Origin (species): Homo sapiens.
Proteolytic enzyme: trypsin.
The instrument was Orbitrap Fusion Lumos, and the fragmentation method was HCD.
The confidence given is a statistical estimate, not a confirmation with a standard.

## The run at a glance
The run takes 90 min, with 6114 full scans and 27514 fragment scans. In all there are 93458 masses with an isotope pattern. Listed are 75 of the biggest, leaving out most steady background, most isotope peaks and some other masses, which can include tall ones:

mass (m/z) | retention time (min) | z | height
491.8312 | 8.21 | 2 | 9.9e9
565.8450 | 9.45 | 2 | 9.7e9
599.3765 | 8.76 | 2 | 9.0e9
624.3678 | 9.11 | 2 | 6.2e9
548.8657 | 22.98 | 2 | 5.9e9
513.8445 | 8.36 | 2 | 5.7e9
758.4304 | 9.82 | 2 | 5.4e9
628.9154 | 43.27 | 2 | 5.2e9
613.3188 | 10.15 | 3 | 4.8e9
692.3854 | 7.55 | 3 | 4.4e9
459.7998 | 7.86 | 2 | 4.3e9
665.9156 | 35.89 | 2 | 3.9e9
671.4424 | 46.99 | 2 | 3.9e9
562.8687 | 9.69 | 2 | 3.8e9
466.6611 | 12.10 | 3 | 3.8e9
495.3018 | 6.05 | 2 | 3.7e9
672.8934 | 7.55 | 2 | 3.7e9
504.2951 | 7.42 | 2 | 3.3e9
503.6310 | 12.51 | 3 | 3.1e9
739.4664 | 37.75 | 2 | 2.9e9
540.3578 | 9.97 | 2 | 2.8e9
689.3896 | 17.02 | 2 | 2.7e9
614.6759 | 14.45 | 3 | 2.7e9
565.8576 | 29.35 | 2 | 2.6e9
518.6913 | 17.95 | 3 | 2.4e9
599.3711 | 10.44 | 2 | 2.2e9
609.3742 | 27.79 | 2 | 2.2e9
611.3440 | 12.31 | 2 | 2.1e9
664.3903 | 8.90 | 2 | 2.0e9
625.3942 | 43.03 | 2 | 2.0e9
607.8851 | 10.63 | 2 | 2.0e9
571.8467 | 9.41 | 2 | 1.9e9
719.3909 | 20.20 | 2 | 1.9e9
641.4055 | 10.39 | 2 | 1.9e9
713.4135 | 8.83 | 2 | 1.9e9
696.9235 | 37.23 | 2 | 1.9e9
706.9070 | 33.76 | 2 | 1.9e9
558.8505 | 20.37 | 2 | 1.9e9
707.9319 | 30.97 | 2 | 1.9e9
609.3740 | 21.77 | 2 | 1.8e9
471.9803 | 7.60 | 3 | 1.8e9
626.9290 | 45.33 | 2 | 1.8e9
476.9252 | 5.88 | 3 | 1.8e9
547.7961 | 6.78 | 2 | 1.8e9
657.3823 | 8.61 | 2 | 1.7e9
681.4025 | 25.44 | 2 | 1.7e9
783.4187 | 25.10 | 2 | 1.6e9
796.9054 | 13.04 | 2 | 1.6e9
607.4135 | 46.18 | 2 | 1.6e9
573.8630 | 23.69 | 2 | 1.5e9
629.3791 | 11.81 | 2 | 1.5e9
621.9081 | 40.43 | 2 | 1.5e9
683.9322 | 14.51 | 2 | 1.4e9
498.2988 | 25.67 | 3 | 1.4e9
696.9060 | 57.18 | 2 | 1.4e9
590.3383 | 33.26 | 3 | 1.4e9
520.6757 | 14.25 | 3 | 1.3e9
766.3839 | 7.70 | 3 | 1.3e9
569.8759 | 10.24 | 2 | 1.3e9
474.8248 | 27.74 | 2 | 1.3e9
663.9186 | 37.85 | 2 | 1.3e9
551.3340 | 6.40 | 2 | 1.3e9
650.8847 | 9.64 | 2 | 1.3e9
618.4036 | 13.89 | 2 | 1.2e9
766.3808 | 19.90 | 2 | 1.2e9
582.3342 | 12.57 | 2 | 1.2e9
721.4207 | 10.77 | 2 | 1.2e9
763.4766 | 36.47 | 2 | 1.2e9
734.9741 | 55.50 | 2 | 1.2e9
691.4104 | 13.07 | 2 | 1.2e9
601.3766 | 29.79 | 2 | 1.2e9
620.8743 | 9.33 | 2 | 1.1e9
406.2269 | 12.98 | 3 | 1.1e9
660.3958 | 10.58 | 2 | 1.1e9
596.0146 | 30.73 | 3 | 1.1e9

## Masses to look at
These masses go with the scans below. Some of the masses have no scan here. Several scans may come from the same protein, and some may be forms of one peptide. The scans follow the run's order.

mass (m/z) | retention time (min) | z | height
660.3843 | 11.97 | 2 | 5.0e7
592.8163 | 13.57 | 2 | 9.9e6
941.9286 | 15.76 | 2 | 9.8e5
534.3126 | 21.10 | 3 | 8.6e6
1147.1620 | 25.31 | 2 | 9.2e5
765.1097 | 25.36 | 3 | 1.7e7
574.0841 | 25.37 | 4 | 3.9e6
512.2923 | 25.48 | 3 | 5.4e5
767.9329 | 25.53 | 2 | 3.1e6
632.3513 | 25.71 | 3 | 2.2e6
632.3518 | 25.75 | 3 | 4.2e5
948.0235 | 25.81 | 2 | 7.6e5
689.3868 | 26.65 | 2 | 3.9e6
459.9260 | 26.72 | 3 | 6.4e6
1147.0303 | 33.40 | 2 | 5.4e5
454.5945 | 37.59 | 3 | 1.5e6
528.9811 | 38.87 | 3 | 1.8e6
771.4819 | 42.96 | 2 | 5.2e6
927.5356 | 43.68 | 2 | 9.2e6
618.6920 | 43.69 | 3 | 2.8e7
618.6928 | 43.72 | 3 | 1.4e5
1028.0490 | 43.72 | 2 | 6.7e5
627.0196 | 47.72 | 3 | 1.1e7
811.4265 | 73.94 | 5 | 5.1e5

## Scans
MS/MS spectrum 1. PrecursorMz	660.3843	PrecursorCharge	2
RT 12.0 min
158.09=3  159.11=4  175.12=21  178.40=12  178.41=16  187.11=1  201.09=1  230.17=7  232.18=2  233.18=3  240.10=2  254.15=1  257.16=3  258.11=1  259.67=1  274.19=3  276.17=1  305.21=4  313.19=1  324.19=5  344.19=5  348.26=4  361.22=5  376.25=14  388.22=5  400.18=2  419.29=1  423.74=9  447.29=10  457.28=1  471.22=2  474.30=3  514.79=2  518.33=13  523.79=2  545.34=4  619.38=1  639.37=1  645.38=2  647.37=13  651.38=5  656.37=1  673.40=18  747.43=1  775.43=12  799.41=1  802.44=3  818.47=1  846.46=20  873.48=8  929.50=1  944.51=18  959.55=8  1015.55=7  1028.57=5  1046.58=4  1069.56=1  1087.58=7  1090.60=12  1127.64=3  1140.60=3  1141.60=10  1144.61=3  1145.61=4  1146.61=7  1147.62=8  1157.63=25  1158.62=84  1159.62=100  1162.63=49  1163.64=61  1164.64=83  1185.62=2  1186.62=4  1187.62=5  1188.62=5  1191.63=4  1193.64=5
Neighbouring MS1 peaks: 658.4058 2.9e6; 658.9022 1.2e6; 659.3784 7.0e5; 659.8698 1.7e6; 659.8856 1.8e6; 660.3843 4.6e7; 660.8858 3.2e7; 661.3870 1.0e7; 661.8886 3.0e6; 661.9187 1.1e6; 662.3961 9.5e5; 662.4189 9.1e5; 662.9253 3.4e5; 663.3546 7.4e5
Explained peaks: y1 +R (175.12); y2 +V (274.19); y3 +S (361.22); y4 +I (474.30); y5 +A (545.34); y6 +Q (673.40); y7 +E (802.44); y8 +A (873.48); y9 +A (944.51); b1 +[TMTpro]-A (376.25); b2 +A (447.29); b3 +A (518.33); b4 +E (647.37); b5 +Q (775.43); b6 +A (846.46); b7 +I (959.55); b8 +S (1046.58); y1-NH3 (158.09); y2-NH3 (257.16); y3-NH3 (344.19); y4-NH3 (457.28); y6-NH3 (656.37); b8-H2O (1028.57); b9-H2O (1127.64); a1 (348.26); a2 (419.29); a4 (619.38); a5 (747.43); a6 (818.47); p-H2O²⁺ (651.38); internal QAI (313.19); internal AAEQ (400.18); cleaved tag (305.21)
Top hit: [TMTpro]-AAAEQAISVR [99%]

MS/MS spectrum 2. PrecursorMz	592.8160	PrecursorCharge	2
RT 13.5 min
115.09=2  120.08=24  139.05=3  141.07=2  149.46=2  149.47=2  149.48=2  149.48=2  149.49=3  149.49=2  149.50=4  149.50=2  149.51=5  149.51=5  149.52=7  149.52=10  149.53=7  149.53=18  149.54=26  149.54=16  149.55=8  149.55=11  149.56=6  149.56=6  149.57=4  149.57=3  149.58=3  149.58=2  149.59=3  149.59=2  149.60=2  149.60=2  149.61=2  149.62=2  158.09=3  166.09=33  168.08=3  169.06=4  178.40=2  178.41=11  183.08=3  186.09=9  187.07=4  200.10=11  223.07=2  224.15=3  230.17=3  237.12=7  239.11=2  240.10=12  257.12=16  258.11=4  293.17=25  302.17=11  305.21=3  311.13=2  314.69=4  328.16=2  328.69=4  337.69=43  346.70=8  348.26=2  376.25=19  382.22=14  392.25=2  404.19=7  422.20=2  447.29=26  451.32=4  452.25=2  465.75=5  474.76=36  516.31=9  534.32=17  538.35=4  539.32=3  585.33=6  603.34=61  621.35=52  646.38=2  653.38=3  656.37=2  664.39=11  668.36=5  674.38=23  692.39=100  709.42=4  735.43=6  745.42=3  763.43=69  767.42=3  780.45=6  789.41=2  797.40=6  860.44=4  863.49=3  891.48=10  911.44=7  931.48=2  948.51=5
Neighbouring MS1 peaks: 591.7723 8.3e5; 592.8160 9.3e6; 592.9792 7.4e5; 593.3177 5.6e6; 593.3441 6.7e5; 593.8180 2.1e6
Explained peaks: y1 +F (166.09); y2 +A (237.12); y4 +QG (422.20); b1 +[TMTpro]-A (376.25); b2 +A (447.29); b3 +S (534.32); b4 +S (621.35); b5 +A (692.39); b6 +A (763.43); b7 +Q (891.48); b8 +G (948.51); y4-H2O (404.19); b3-H2O (516.31); b4-H2O (603.34); b5-H2O (674.38); b6-H2O (745.42); b8-NH3 (931.48); a1 (348.26); a5 (664.39); a6 (735.43); a7 (863.49); internal QG-CO (158.09); internal QG (186.09); internal AQ (200.10); internal AQG (257.12); internal AAQG (328.16); imm F (120.08); cleaved tag (305.21)
Top hit: [TMTpro]-AASSAAQGAF [99%]

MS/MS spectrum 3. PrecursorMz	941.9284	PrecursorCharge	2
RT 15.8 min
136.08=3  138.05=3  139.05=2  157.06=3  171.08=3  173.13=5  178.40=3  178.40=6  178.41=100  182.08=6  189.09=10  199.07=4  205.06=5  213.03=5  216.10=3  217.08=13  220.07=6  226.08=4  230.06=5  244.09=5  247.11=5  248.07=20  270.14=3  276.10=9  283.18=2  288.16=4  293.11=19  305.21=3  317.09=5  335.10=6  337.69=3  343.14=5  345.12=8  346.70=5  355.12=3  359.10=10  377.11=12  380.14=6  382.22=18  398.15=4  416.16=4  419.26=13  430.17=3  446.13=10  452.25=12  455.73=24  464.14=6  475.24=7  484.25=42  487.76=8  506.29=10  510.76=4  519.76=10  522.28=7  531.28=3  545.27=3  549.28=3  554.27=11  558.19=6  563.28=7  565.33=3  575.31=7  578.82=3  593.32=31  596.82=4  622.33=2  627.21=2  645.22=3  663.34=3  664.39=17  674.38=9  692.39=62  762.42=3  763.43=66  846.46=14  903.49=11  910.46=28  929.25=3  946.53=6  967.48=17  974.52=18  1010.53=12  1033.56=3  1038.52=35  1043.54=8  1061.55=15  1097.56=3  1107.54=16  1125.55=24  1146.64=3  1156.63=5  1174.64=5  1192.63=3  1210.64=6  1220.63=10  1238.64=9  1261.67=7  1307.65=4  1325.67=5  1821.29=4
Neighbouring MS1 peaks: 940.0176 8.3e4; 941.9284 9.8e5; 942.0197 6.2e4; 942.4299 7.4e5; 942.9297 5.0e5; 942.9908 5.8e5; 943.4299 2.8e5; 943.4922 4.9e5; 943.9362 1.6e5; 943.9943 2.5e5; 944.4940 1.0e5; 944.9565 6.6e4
Explained peaks: y1 +Y (182.08); y3 +SE (398.15); y4 +C[Carbamidomethyl] (558.19); y5 +S (645.22); b1 +[TMTpro]-N (419.26); b2 +S (506.29); b3 +S (593.32); b4 +V (692.39); b5 +A (763.43); b6 +M[Oxidation] (910.46); b7 +G (967.48); b8 +A (1038.52); b9 +S (1125.55); b10 +L (1238.64); b11 +S (1325.67); y2-H2O (293.11); y3-H2O (380.14); y5-H2O (627.21); b3-H2O (575.31); b4-H2O (674.38); b6-CH4SO (846.46); b7-CH4SO (903.49); b8-CH4SO (974.52); b9-CH4SO (1061.55); b9-H2O (1107.54); b10-CH4SO (1174.64); b10-H2O (1220.63); b11-CH4SO (1261.67); b11-H2O (1307.65); a3 (565.33); a4 (664.39); a8 (1010.53); a9 (1097.56); a10 (1210.64); internal GAS (216.10); internal SLS-H2O (270.14); internal AM[Oxidation]G (276.10); internal SLS (288.16); internal SC[Carbamidomethyl]S-H2O (317.09); internal SC[Carbamidomethyl]S (335.10); internal C[Carbamidomethyl]SE-H2O (359.10); internal C[Carbamidomethyl]SE (377.11); internal SC[Carbamidomethyl]SE (464.14); imm Y (136.08); cleaved tag (305.21)
Top hit: [TMTpro]-NSSVAM[Oxidation]GASLSC[Carbamidomethyl]SEY [99%]

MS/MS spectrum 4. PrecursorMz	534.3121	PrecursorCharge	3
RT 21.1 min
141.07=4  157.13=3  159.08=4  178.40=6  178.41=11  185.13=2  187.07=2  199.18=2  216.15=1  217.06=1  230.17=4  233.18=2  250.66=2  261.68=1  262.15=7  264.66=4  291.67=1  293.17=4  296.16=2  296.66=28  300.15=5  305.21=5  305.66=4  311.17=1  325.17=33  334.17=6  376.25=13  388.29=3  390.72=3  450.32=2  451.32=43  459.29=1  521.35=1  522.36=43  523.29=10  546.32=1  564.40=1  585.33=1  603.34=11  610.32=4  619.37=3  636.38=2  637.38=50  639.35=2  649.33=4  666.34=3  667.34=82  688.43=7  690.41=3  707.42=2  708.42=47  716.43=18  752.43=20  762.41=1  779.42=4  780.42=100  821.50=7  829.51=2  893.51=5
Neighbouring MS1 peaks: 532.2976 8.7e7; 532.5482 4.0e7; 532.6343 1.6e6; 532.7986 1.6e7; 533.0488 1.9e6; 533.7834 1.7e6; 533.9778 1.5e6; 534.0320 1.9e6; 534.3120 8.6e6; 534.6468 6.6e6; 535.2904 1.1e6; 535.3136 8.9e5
Explained peaks: y1 +K[TMTpro] (451.32); y2 +A (522.36); y2²⁺ (261.68); y3 +D (637.38); y4 +A (708.42); y5 +I (821.50); b1 +[TMTpro]-A (376.25); b2 +M[Oxidation] (523.29); b3 +S (610.32); b4 +G (667.34); b5 +L (780.42); b6 +I (893.51); y3-H2O (619.37); y4-H2O (690.41); y6-NH3²⁺ (459.29); b3-CH4SO (546.32); b4-CH4SO (603.34); b4-H2O (649.33); b5-CH4SO (716.43); b5-H2O (762.41); b6-CH4SO (829.51); a4 (639.35); a5 (752.43); internal IA-CO (157.13); internal AD-CO (159.08); internal IA (185.13); internal AD (187.07); internal IAD (300.15); cleaved tag (305.21)
Top hit: [TMTpro]-AM[Oxidation]SGLIADAK[TMTpro] [99%]

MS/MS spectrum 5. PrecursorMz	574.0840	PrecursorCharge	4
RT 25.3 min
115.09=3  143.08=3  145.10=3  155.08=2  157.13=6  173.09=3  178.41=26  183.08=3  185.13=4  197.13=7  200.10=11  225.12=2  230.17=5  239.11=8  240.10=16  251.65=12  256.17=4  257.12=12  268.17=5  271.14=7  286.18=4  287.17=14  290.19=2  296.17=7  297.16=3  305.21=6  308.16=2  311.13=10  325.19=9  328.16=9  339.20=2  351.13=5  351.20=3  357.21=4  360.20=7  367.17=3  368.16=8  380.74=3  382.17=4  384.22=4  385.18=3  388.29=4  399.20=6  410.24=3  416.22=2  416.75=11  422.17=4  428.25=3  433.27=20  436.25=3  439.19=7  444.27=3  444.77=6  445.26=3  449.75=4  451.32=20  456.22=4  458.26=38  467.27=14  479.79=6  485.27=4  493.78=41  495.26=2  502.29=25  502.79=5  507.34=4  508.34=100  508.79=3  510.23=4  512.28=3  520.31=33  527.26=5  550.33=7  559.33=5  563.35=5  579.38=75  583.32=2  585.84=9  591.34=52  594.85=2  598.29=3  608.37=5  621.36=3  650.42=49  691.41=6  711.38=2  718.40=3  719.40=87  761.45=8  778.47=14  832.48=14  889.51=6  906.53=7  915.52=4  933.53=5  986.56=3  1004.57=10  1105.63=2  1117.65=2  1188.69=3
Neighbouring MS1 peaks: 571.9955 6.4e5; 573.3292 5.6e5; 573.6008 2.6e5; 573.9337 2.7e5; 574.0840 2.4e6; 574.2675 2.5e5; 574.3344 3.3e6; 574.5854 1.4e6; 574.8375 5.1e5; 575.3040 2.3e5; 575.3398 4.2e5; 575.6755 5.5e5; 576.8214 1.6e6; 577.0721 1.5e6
Explained peaks: y1 +K[TMTpro] (451.32); y2 +G (508.34); y3 +A (579.38); y3²⁺ (290.19); y4 +A (650.42); y5 +Q (778.47); y6 +Q (906.53); y8 +AQ (1105.63); b1 +[TMTpro]-Q (433.27); b2 +S (520.31); b3 +A (591.34); b4 +Q (719.40); b5 +L (832.48); b6 +T (933.53); b7 +A (1004.57); b8 +L (1117.65); b9 +A (1188.69); y5-NH3 (761.45); y6-NH3 (889.51); y6-NH3²⁺ (445.26); b2-H2O (502.29); b6-H2O (915.52); b7-H2O (986.56); a3 (563.35); a4 (691.41); internal AA-CO (115.09); internal AA (143.08); internal TA-CO (145.10); internal TA-H2O (155.08); internal AL-CO (157.13); internal TA (173.09); internal AL (185.13); internal AQ (200.10); internal ALA (256.17); internal QQ (257.12); internal LTA-H2O (268.17); internal AAQ (271.14); internal LTA (286.18); internal AQQ (328.16); internal TALA (357.21); internal LAAQ (384.22); internal QQQ (385.18); internal AAQQ (399.20); internal AQQQ (456.22); cleaved tag (305.21)
Top hit: [TMTpro]-QSAQLTALAAQQQAAGK[TMTpro] [99%]

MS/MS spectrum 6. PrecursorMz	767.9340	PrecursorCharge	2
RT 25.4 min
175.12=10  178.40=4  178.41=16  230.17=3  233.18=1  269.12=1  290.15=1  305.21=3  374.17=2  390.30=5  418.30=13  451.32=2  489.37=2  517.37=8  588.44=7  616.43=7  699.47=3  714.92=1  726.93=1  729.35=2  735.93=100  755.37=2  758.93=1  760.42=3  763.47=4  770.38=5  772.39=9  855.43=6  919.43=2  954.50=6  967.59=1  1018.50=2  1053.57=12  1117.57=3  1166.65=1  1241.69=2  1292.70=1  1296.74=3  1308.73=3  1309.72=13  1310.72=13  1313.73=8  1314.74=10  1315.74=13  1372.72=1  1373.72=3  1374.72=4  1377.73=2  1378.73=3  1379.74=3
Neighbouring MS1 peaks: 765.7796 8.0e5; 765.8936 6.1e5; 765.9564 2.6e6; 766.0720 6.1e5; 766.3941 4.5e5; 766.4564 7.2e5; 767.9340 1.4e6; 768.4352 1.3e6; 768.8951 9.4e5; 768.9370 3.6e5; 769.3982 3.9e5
Explained peaks: y1 +R (175.12); y2 +D (290.15); y8 (772.39); y9 +M[Oxidation] (919.43); y10 +V (1018.50); y11 +V (1117.57); b1 +[TMTpro]-I (418.30); b2 +V (517.37); b3 +V (616.43); b4 +M[Oxidation] (763.47); y3-NH3 (374.17); y8-NH3 (755.37); y9-CH4SO (855.43); y10-CH4SO (954.50); y11-CH4SO (1053.57); b4-CH4SO (699.47); b8-CH4SO (967.59); b11-CH4SO (1296.74); a1 (390.30); a2 (489.37); a3 (588.44); p-CH4SO²⁺ (735.93); p-H2O²⁺ (758.93); internal PGGG (269.12); cleaved tag (305.21)
Top hit: [TMTpro]-IVVM[Oxidation]PGGGITDR [99%]

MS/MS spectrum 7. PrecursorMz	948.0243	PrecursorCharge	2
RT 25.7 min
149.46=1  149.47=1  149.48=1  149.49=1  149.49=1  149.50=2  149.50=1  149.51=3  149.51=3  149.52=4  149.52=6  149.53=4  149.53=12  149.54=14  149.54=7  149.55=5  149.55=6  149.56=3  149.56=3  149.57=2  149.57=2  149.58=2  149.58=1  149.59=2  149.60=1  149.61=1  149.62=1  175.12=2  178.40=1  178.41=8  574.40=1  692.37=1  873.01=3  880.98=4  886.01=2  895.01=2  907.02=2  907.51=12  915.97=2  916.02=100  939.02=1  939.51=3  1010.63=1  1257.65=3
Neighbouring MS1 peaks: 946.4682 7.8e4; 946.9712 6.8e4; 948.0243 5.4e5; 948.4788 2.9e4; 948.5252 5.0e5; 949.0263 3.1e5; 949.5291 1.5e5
Explained peaks: y1 +R (175.12); b2 +[TMTpro]-IR (574.40); b6 (1010.63); y6-CH4SO (692.37); y11-CH4SO (1257.65); p-CH4SO²⁺ (916.02); p-H2O²⁺ (939.02); p-NH3²⁺ (939.51)
Top hit: [TMTpro]-IRPLPEEM[Oxidation]LSYAR [90%]

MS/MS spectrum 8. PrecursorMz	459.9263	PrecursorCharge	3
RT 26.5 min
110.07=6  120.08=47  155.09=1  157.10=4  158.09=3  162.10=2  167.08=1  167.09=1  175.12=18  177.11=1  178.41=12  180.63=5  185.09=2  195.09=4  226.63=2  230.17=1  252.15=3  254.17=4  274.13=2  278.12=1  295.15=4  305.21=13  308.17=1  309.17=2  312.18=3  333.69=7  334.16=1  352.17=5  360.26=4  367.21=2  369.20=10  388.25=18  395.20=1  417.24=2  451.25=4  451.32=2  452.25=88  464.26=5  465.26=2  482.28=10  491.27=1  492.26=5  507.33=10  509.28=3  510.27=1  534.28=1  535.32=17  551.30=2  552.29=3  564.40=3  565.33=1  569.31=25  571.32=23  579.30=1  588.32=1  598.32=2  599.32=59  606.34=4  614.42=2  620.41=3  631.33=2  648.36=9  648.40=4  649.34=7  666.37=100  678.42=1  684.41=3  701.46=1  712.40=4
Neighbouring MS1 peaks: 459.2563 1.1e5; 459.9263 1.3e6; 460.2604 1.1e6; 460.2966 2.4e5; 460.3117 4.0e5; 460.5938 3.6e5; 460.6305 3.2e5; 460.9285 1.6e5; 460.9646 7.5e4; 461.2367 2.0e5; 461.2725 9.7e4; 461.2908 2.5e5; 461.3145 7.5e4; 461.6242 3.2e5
Explained peaks: y1 +R (175.12); y2 +H (312.18); y3 +G (369.20); y4 +L (482.28); y5 +S (569.31); y6 +P (666.37); y6²⁺ (333.69); b1 +[TMTpro]-M[Oxidation] (452.25); b2 +F (599.32); b3 +L (712.40); y1-NH3 (158.09); y2-NH3 (295.15); y3-NH3 (352.17); y4-NH3 (465.26); y5-H2O (551.30); y5-NH3 (552.29); y6-H2O (648.36); y6-NH3 (649.34); b2-CH4SO (535.32); b3-CH4SO (648.40); a2 (571.32); a3 (684.41); internal PS-CO (157.10); internal PS-H2O (167.08); internal GH-CO (167.09); internal PS (185.09); internal GH (195.09); internal LGH (308.17); internal SLGH (395.20); internal PSLGH (492.26); imm H (110.07); imm F (120.08); cleaved tag (305.21)
Top hit: [TMTpro]-M[Oxidation]FLPSLGHR [99%]

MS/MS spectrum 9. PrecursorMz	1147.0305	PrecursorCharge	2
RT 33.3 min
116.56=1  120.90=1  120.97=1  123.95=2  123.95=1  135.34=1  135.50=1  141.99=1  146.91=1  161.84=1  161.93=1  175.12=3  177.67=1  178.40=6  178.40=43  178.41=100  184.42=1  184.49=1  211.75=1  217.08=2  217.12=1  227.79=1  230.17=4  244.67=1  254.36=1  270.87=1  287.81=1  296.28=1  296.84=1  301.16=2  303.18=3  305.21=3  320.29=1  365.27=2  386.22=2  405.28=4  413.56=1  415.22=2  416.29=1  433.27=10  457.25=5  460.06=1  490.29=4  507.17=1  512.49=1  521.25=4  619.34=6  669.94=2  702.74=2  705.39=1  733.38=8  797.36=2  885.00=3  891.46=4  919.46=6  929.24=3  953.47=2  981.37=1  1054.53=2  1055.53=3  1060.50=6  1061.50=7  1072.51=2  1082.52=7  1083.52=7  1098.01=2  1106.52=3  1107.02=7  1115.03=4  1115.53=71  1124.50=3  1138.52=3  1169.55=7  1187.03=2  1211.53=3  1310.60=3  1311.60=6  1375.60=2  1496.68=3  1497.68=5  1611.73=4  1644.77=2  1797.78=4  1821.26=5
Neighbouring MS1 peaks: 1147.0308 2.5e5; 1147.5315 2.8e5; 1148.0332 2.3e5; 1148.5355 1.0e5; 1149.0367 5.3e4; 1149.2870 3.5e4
Explained peaks: y1 +R (175.12); y3 +AG (303.18); y5 +AM[Oxidation] (521.25); y7 +FE (797.36); y10 +PTE (1124.50); y11 +S (1211.53); b1 +[TMTpro]-Q (433.27); b2 +G (490.29); b3 +E (619.34); b4 +N (733.38); b5 +W (919.46); b6 +Y (1082.52); b7 +S (1169.55); y4-CH4SO (386.22); y5-CH4SO (457.25); y10-CH4SO (1060.50); y12-CH4SO (1310.60); y13-CH4SO (1496.68); a1 (405.28); a5 (891.46); a6 (1054.53); p-CH4SO²⁺ (1115.03); p-NH3²⁺ (1138.52); cleaved tag (305.21); a6 isotope (1055.53); y10-CH4SO isotope (1061.50); b6 isotope (1083.52)
Top hit: [TMTpro]-QGENWYSPTEFEAM[Oxidation]AGR [99%]

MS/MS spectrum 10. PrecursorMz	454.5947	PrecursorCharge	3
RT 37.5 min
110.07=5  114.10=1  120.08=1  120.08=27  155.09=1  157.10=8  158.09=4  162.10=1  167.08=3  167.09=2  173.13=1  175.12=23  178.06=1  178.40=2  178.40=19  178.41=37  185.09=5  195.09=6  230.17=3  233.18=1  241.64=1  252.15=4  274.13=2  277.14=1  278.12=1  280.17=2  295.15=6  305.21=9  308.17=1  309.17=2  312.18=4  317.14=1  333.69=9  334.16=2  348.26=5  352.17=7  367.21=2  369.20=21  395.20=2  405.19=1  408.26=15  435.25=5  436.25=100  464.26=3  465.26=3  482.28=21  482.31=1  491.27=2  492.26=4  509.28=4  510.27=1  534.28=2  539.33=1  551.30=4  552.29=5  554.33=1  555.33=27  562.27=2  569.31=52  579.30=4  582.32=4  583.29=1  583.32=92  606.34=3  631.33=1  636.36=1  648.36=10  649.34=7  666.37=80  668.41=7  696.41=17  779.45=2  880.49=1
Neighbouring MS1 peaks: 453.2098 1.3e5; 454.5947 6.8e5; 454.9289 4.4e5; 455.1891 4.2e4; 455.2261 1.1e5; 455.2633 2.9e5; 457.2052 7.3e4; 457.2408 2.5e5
Against scan 8, the neutral mass is about 15.99 Da lighter. The peaks in common include scan 8's y1, y2, y3, y4, y5, y6 and y6²⁺. Shifted by that mass: that scan's b1 to 436.25, b2 to 583.32, b3 to 696.41.
Explained peaks: y1 +R (175.12); y2 +H (312.18); y3 +G (369.20); y4 +L (482.28); y4²⁺ (241.64); y5 +S (569.31); y6 +P (666.37); y6²⁺ (333.69); y7 +L (779.45); b1 +[TMTpro]-M (436.25); b2 +F (583.32); b3 +L (696.41); b5 +PS (880.49); y1-NH3 (158.09); y2-NH3 (295.15); y3-NH3 (352.17); y4-NH3 (465.26); y5-H2O (551.30); y5-NH3 (552.29); y6-H2O (648.36); y6-NH3 (649.34); a1 (408.26); a2 (555.33); a3 (668.41); internal PS-CO (157.10); internal PS-H2O (167.08); internal GH-CO (167.09); internal PS (185.09); internal GH (195.09); internal LGH (308.17); internal SLGH (395.20); internal PSLGH (492.26); imm H (110.07); imm F (120.08); cleaved tag (305.21)
Top hit: [TMTpro]-MFLPSLGHR [99%]

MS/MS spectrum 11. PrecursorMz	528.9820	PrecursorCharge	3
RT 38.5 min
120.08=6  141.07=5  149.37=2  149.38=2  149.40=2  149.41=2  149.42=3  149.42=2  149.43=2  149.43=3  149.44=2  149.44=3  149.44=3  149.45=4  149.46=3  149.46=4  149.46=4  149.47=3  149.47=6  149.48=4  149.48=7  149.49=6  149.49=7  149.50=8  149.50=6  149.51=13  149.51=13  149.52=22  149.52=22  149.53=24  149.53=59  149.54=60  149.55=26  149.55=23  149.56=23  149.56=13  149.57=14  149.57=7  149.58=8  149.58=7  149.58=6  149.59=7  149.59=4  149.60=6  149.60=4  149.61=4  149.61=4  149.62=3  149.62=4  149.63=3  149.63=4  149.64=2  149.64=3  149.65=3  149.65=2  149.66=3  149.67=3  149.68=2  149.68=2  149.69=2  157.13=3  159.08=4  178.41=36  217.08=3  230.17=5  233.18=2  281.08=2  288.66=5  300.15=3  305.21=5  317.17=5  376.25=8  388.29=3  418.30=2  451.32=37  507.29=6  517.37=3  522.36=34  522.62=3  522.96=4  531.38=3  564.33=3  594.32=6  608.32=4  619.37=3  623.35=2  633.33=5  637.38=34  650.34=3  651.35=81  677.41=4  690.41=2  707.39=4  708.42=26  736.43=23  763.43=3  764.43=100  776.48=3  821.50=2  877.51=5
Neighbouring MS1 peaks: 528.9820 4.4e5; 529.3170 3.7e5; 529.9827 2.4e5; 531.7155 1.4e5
Compared with scan 4, this peptide measures about 15.99 Da lighter. Shared peaks include scan 4's b1, y1, y2, y3, y4 and y5. Moved by the same mass: scan 4's b2 to 507.29, b3 to 594.32, b4 to 651.35, b5 to 764.43, b6 to 877.51.
Explained peaks: y1 +K[TMTpro] (451.32); y2 +A (522.36); y3 +D (637.38); y4 +A (708.42); y5 +I (821.50); b1 +[TMTpro]-A (376.25); b2 +M (507.29); b3 +S (594.32); b4 +G (651.35); b5 +L (764.43); b6 +I (877.51); y3-H2O (619.37); y4-H2O (690.41); b4-H2O (633.33); a4 (623.35); a5 (736.43); internal IAD (300.15); cleaved tag (305.21)
Top hit: [TMTpro]-AMSGLIADAK[TMTpro] [99%]

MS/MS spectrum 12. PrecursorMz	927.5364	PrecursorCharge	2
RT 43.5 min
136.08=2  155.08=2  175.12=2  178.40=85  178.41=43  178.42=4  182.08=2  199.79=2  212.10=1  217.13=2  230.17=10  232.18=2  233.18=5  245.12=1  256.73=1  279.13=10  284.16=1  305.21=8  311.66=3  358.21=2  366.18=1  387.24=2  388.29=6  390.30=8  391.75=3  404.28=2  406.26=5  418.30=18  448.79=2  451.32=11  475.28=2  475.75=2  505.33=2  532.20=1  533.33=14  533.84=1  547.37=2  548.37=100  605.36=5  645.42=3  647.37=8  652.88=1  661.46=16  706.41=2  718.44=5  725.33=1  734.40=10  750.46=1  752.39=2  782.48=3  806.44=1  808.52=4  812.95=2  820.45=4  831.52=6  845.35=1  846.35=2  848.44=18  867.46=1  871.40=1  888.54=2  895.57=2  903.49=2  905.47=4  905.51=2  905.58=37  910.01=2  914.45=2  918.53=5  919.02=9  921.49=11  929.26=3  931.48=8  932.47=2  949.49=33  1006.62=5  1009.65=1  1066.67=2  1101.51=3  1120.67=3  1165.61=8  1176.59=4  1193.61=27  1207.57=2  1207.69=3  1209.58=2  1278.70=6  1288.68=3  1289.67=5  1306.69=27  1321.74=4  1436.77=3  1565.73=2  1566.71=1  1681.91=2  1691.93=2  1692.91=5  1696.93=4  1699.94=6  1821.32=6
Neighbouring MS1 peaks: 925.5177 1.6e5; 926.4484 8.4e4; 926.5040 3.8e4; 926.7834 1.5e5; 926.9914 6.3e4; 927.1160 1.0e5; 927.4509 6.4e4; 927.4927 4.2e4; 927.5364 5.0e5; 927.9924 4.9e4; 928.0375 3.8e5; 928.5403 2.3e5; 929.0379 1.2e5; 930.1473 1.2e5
Explained peaks: y1 +K[TMTpro] (451.32); y2 +P (548.37); y3 +L (661.46); y4 +F (808.52); y5 +P (905.58); y6 +T (1006.62); y7 +N (1120.67); y8 +S (1207.69); y9 +N (1321.74); y10 +D (1436.77); b1 +[TMTpro]-I (418.30); b2 +D (533.33); b3 +N (647.37); b4 +S (734.40); b5 +N (848.44); b6 +T (949.49); b8 +PF (1193.61); b9 +L (1306.69); b6-H2O (931.48); b6-NH3 (932.47); b8-NH3 (1176.59); b9-H2O (1288.68); b9-NH3 (1289.67); a1 (390.30); a2 (505.33); a4 (706.41); a5 (820.45); a6 (921.49); a8 (1165.61); a9 (1278.70); p-H2O²⁺ (918.53); p-NH3²⁺ (919.02); internal PFL (358.21); cleaved tag (305.21)
Top hit: [TMTpro]-IDNSNTPFLPK[TMTpro] [99%]

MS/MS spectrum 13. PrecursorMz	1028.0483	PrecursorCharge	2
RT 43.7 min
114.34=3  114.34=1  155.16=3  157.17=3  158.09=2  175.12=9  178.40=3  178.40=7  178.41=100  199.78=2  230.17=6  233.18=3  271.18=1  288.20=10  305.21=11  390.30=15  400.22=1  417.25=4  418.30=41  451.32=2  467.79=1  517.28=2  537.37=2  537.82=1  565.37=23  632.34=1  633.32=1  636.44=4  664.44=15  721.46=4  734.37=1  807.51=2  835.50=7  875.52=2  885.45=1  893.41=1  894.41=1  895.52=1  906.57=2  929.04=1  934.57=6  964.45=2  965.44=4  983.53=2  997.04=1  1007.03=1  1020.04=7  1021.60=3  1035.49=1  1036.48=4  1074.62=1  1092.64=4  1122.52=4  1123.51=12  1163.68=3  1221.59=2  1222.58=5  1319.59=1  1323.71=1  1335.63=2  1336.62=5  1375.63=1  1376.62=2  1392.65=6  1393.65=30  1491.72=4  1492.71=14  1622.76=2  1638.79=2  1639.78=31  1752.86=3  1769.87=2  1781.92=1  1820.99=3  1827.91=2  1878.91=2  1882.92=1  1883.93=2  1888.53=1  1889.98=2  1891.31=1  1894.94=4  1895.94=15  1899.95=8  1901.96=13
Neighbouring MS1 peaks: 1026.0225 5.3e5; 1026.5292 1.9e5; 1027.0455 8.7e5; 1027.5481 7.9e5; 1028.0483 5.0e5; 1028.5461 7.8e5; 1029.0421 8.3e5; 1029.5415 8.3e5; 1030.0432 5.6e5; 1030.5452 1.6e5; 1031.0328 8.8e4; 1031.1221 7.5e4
Explained peaks: no ion series assigned
Top hit: no reliable match

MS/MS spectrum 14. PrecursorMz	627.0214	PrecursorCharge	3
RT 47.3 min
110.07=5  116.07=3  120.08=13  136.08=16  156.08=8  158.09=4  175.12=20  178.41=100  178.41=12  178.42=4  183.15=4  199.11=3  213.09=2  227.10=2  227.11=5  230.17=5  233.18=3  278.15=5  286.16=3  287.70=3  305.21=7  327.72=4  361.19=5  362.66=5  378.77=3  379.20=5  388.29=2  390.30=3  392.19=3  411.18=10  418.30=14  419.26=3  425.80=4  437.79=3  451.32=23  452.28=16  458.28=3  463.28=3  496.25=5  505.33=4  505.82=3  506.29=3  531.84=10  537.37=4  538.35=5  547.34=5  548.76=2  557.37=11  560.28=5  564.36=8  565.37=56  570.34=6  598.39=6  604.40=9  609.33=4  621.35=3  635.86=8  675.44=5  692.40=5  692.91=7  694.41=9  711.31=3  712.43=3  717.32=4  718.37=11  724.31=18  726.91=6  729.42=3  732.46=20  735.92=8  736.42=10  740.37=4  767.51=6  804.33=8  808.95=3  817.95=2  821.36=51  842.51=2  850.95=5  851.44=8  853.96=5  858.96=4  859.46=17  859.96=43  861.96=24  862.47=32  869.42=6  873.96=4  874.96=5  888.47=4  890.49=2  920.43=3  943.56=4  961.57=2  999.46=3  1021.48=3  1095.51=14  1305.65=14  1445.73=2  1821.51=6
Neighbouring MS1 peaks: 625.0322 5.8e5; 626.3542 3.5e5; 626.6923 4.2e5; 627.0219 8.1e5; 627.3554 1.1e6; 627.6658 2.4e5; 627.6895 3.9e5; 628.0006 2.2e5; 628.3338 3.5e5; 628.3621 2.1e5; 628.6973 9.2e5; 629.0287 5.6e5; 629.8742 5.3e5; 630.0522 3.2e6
Explained peaks: y1 +R (175.12); y4 +SYA (496.25); y5 +L (609.33); y6 +M (740.37); y7 +E (869.42); y9 +PE (1095.51); y11 +PL (1305.65); b1 +[TMTpro]-I (418.30); b2²⁺ +R (287.70); b6²⁺ (505.82); b7²⁺ +E (570.34); b8²⁺ +M (635.86); b9²⁺ +L (692.40); b10²⁺ +S (735.92); y1-NH3 (158.09); y3-NH3 (392.19); b2-NH3 (557.37); b3-NH3²⁺ (327.72); b4-NH3 (767.51); b10-H2O²⁺ (726.91); a1 (390.30); p-NH3³⁺ (621.35); imm Y (136.08); cleaved tag (305.21); b9²⁺ isotope (692.91); b10²⁺ isotope (736.42)
Top hit: [TMTpro]-IRPLPEEMLSYAR [99%]

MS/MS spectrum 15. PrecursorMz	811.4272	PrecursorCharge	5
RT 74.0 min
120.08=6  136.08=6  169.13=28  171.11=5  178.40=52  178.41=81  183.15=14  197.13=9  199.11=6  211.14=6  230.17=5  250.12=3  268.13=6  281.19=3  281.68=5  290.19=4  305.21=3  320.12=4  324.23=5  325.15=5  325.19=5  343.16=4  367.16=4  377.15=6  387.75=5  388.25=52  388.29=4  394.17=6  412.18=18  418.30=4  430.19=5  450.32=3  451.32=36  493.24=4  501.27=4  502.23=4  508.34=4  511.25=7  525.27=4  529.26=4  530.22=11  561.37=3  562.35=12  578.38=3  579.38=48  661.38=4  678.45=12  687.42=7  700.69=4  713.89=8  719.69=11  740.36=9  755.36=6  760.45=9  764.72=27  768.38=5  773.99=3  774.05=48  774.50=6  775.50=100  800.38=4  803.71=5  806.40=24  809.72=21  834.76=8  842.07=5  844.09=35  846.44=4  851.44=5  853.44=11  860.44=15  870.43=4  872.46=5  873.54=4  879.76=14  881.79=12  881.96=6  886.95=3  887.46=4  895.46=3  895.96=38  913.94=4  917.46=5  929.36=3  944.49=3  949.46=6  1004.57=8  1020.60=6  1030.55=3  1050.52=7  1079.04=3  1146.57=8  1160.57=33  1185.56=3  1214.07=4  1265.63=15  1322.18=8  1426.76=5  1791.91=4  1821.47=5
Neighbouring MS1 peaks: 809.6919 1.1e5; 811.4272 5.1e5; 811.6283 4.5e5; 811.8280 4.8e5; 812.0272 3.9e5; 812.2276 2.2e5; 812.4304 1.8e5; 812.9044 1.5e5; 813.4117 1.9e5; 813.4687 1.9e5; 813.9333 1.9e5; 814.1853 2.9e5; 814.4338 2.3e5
Explained peaks: y1 +K[TMTpro] (451.32); y2 +Q (579.38); y2²⁺ (290.19); y3 +V (678.45); y4 +P (775.50); y4²⁺ (388.25); b1 +[TMTpro]-L (418.30); b3 +EN (661.38); b4 +V (760.45); b5 +L (873.54); b6 +F (1020.60); b10 (1426.76); b10²⁺ (713.89); b13²⁺ +C[Carbamidomethyl]SH[Oxidation] (913.94); b14²⁺ +A (949.46); b18³⁺ (755.36); b19²⁺ +Y (1214.07); b19³⁺ (809.72); b20³⁺ +P (842.07); b21³⁺ +I (879.76); b22³⁺ +I (917.46); y2-H2O (561.37); y2-NH3 (562.35); y2-NH3²⁺ (281.68); internal PII (324.23); internal ENV-H2O (325.15); internal PVQ (325.19); internal ENV (343.16); internal PPDG (367.16); internal PTSGS (430.19); internal PTSGSV (529.26); internal PPDGY (530.22); imm F (120.08); imm Y (136.08); cleaved tag (305.21)
Top hit: [TMTpro]-LENVLFGPHDC[Carbamidomethyl]SH[Oxidation]APPDGYPIIPTSGSVPVQK[TMTpro] [70%]

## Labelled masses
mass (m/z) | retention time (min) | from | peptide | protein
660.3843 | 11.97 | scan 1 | [TMTpro]-AAAEQAISVR | EXOSC10
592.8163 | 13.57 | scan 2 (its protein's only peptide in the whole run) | [TMTpro]-AASSAAQGAF | SCAMP2 (rests on one peptide)
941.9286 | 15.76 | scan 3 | [TMTpro]-NSSVAM[Oxidation]GASLSC[Carbamidomethyl]SEY | CUTC
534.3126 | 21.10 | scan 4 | [TMTpro]-AM[Oxidation]SGLIADAK[TMTpro] | PSMA5
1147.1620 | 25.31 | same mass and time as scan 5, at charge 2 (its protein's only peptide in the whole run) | [TMTpro]-QSAQLTALAAQQQAAGK[TMTpro] | SYAP1 (rests on one peptide)
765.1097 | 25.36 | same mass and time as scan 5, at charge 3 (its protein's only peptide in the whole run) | [TMTpro]-QSAQLTALAAQQQAAGK[TMTpro] | SYAP1 (rests on one peptide)
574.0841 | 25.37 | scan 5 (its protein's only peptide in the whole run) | [TMTpro]-QSAQLTALAAQQQAAGK[TMTpro] | SYAP1 (rests on one peptide)
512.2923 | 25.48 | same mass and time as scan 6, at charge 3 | [TMTpro]-IVVM[Oxidation]PGGGITDR | CUTC
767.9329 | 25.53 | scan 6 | [TMTpro]-IVVM[Oxidation]PGGGITDR | CUTC
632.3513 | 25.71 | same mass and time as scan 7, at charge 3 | [TMTpro]-IRPLPEEM[Oxidation]LSYAR | EXOSC10
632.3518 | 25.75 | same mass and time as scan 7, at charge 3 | [TMTpro]-IRPLPEEM[Oxidation]LSYAR | EXOSC10
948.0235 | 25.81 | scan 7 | [TMTpro]-IRPLPEEM[Oxidation]LSYAR | EXOSC10
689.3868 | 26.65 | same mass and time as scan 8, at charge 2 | [TMTpro]-M[Oxidation]FLPSLGHR | EXOSC10
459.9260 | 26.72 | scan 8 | [TMTpro]-M[Oxidation]FLPSLGHR | EXOSC10
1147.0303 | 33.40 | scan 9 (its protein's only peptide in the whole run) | [TMTpro]-QGENWYSPTEFEAM[Oxidation]AGR | DEAF1 (rests on one peptide)
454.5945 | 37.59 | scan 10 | [TMTpro]-MFLPSLGHR | EXOSC10
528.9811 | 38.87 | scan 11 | [TMTpro]-AMSGLIADAK[TMTpro] | PSMA5
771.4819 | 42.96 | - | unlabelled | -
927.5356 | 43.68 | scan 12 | [TMTpro]-IDNSNTPFLPK[TMTpro] | EXOSC10
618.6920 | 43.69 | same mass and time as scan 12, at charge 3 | [TMTpro]-IDNSNTPFLPK[TMTpro] | EXOSC10
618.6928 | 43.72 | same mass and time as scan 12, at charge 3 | [TMTpro]-IDNSNTPFLPK[TMTpro] | EXOSC10
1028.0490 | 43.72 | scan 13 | unlabelled | -
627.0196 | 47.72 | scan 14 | [TMTpro]-IRPLPEEMLSYAR | EXOSC10
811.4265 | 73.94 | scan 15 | [TMTpro]-LENVLFGPHDC[Carbamidomethyl]SH[Oxidation]APPDGYPIIPTSGSVPVQK[TMTpro] (uncertain) | EXOSC10, if the peptide is right

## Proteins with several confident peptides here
- Scans 1, 7, 8, 10, 12 and 14: 4 peptides of Exosome complex component 10 (EXOSC10, Q01780). These scans cover residues 191-201, 426-438, 694-702 and 759-768 of its 885 residues. Scan 15 may belong here too.
- Scans 3 and 6: 2 peptides of Copper homeostasis protein cutC homolog (CUTC, Q9NTM9). These scans cover residues 196-207 and 237-251 of its 273 residues.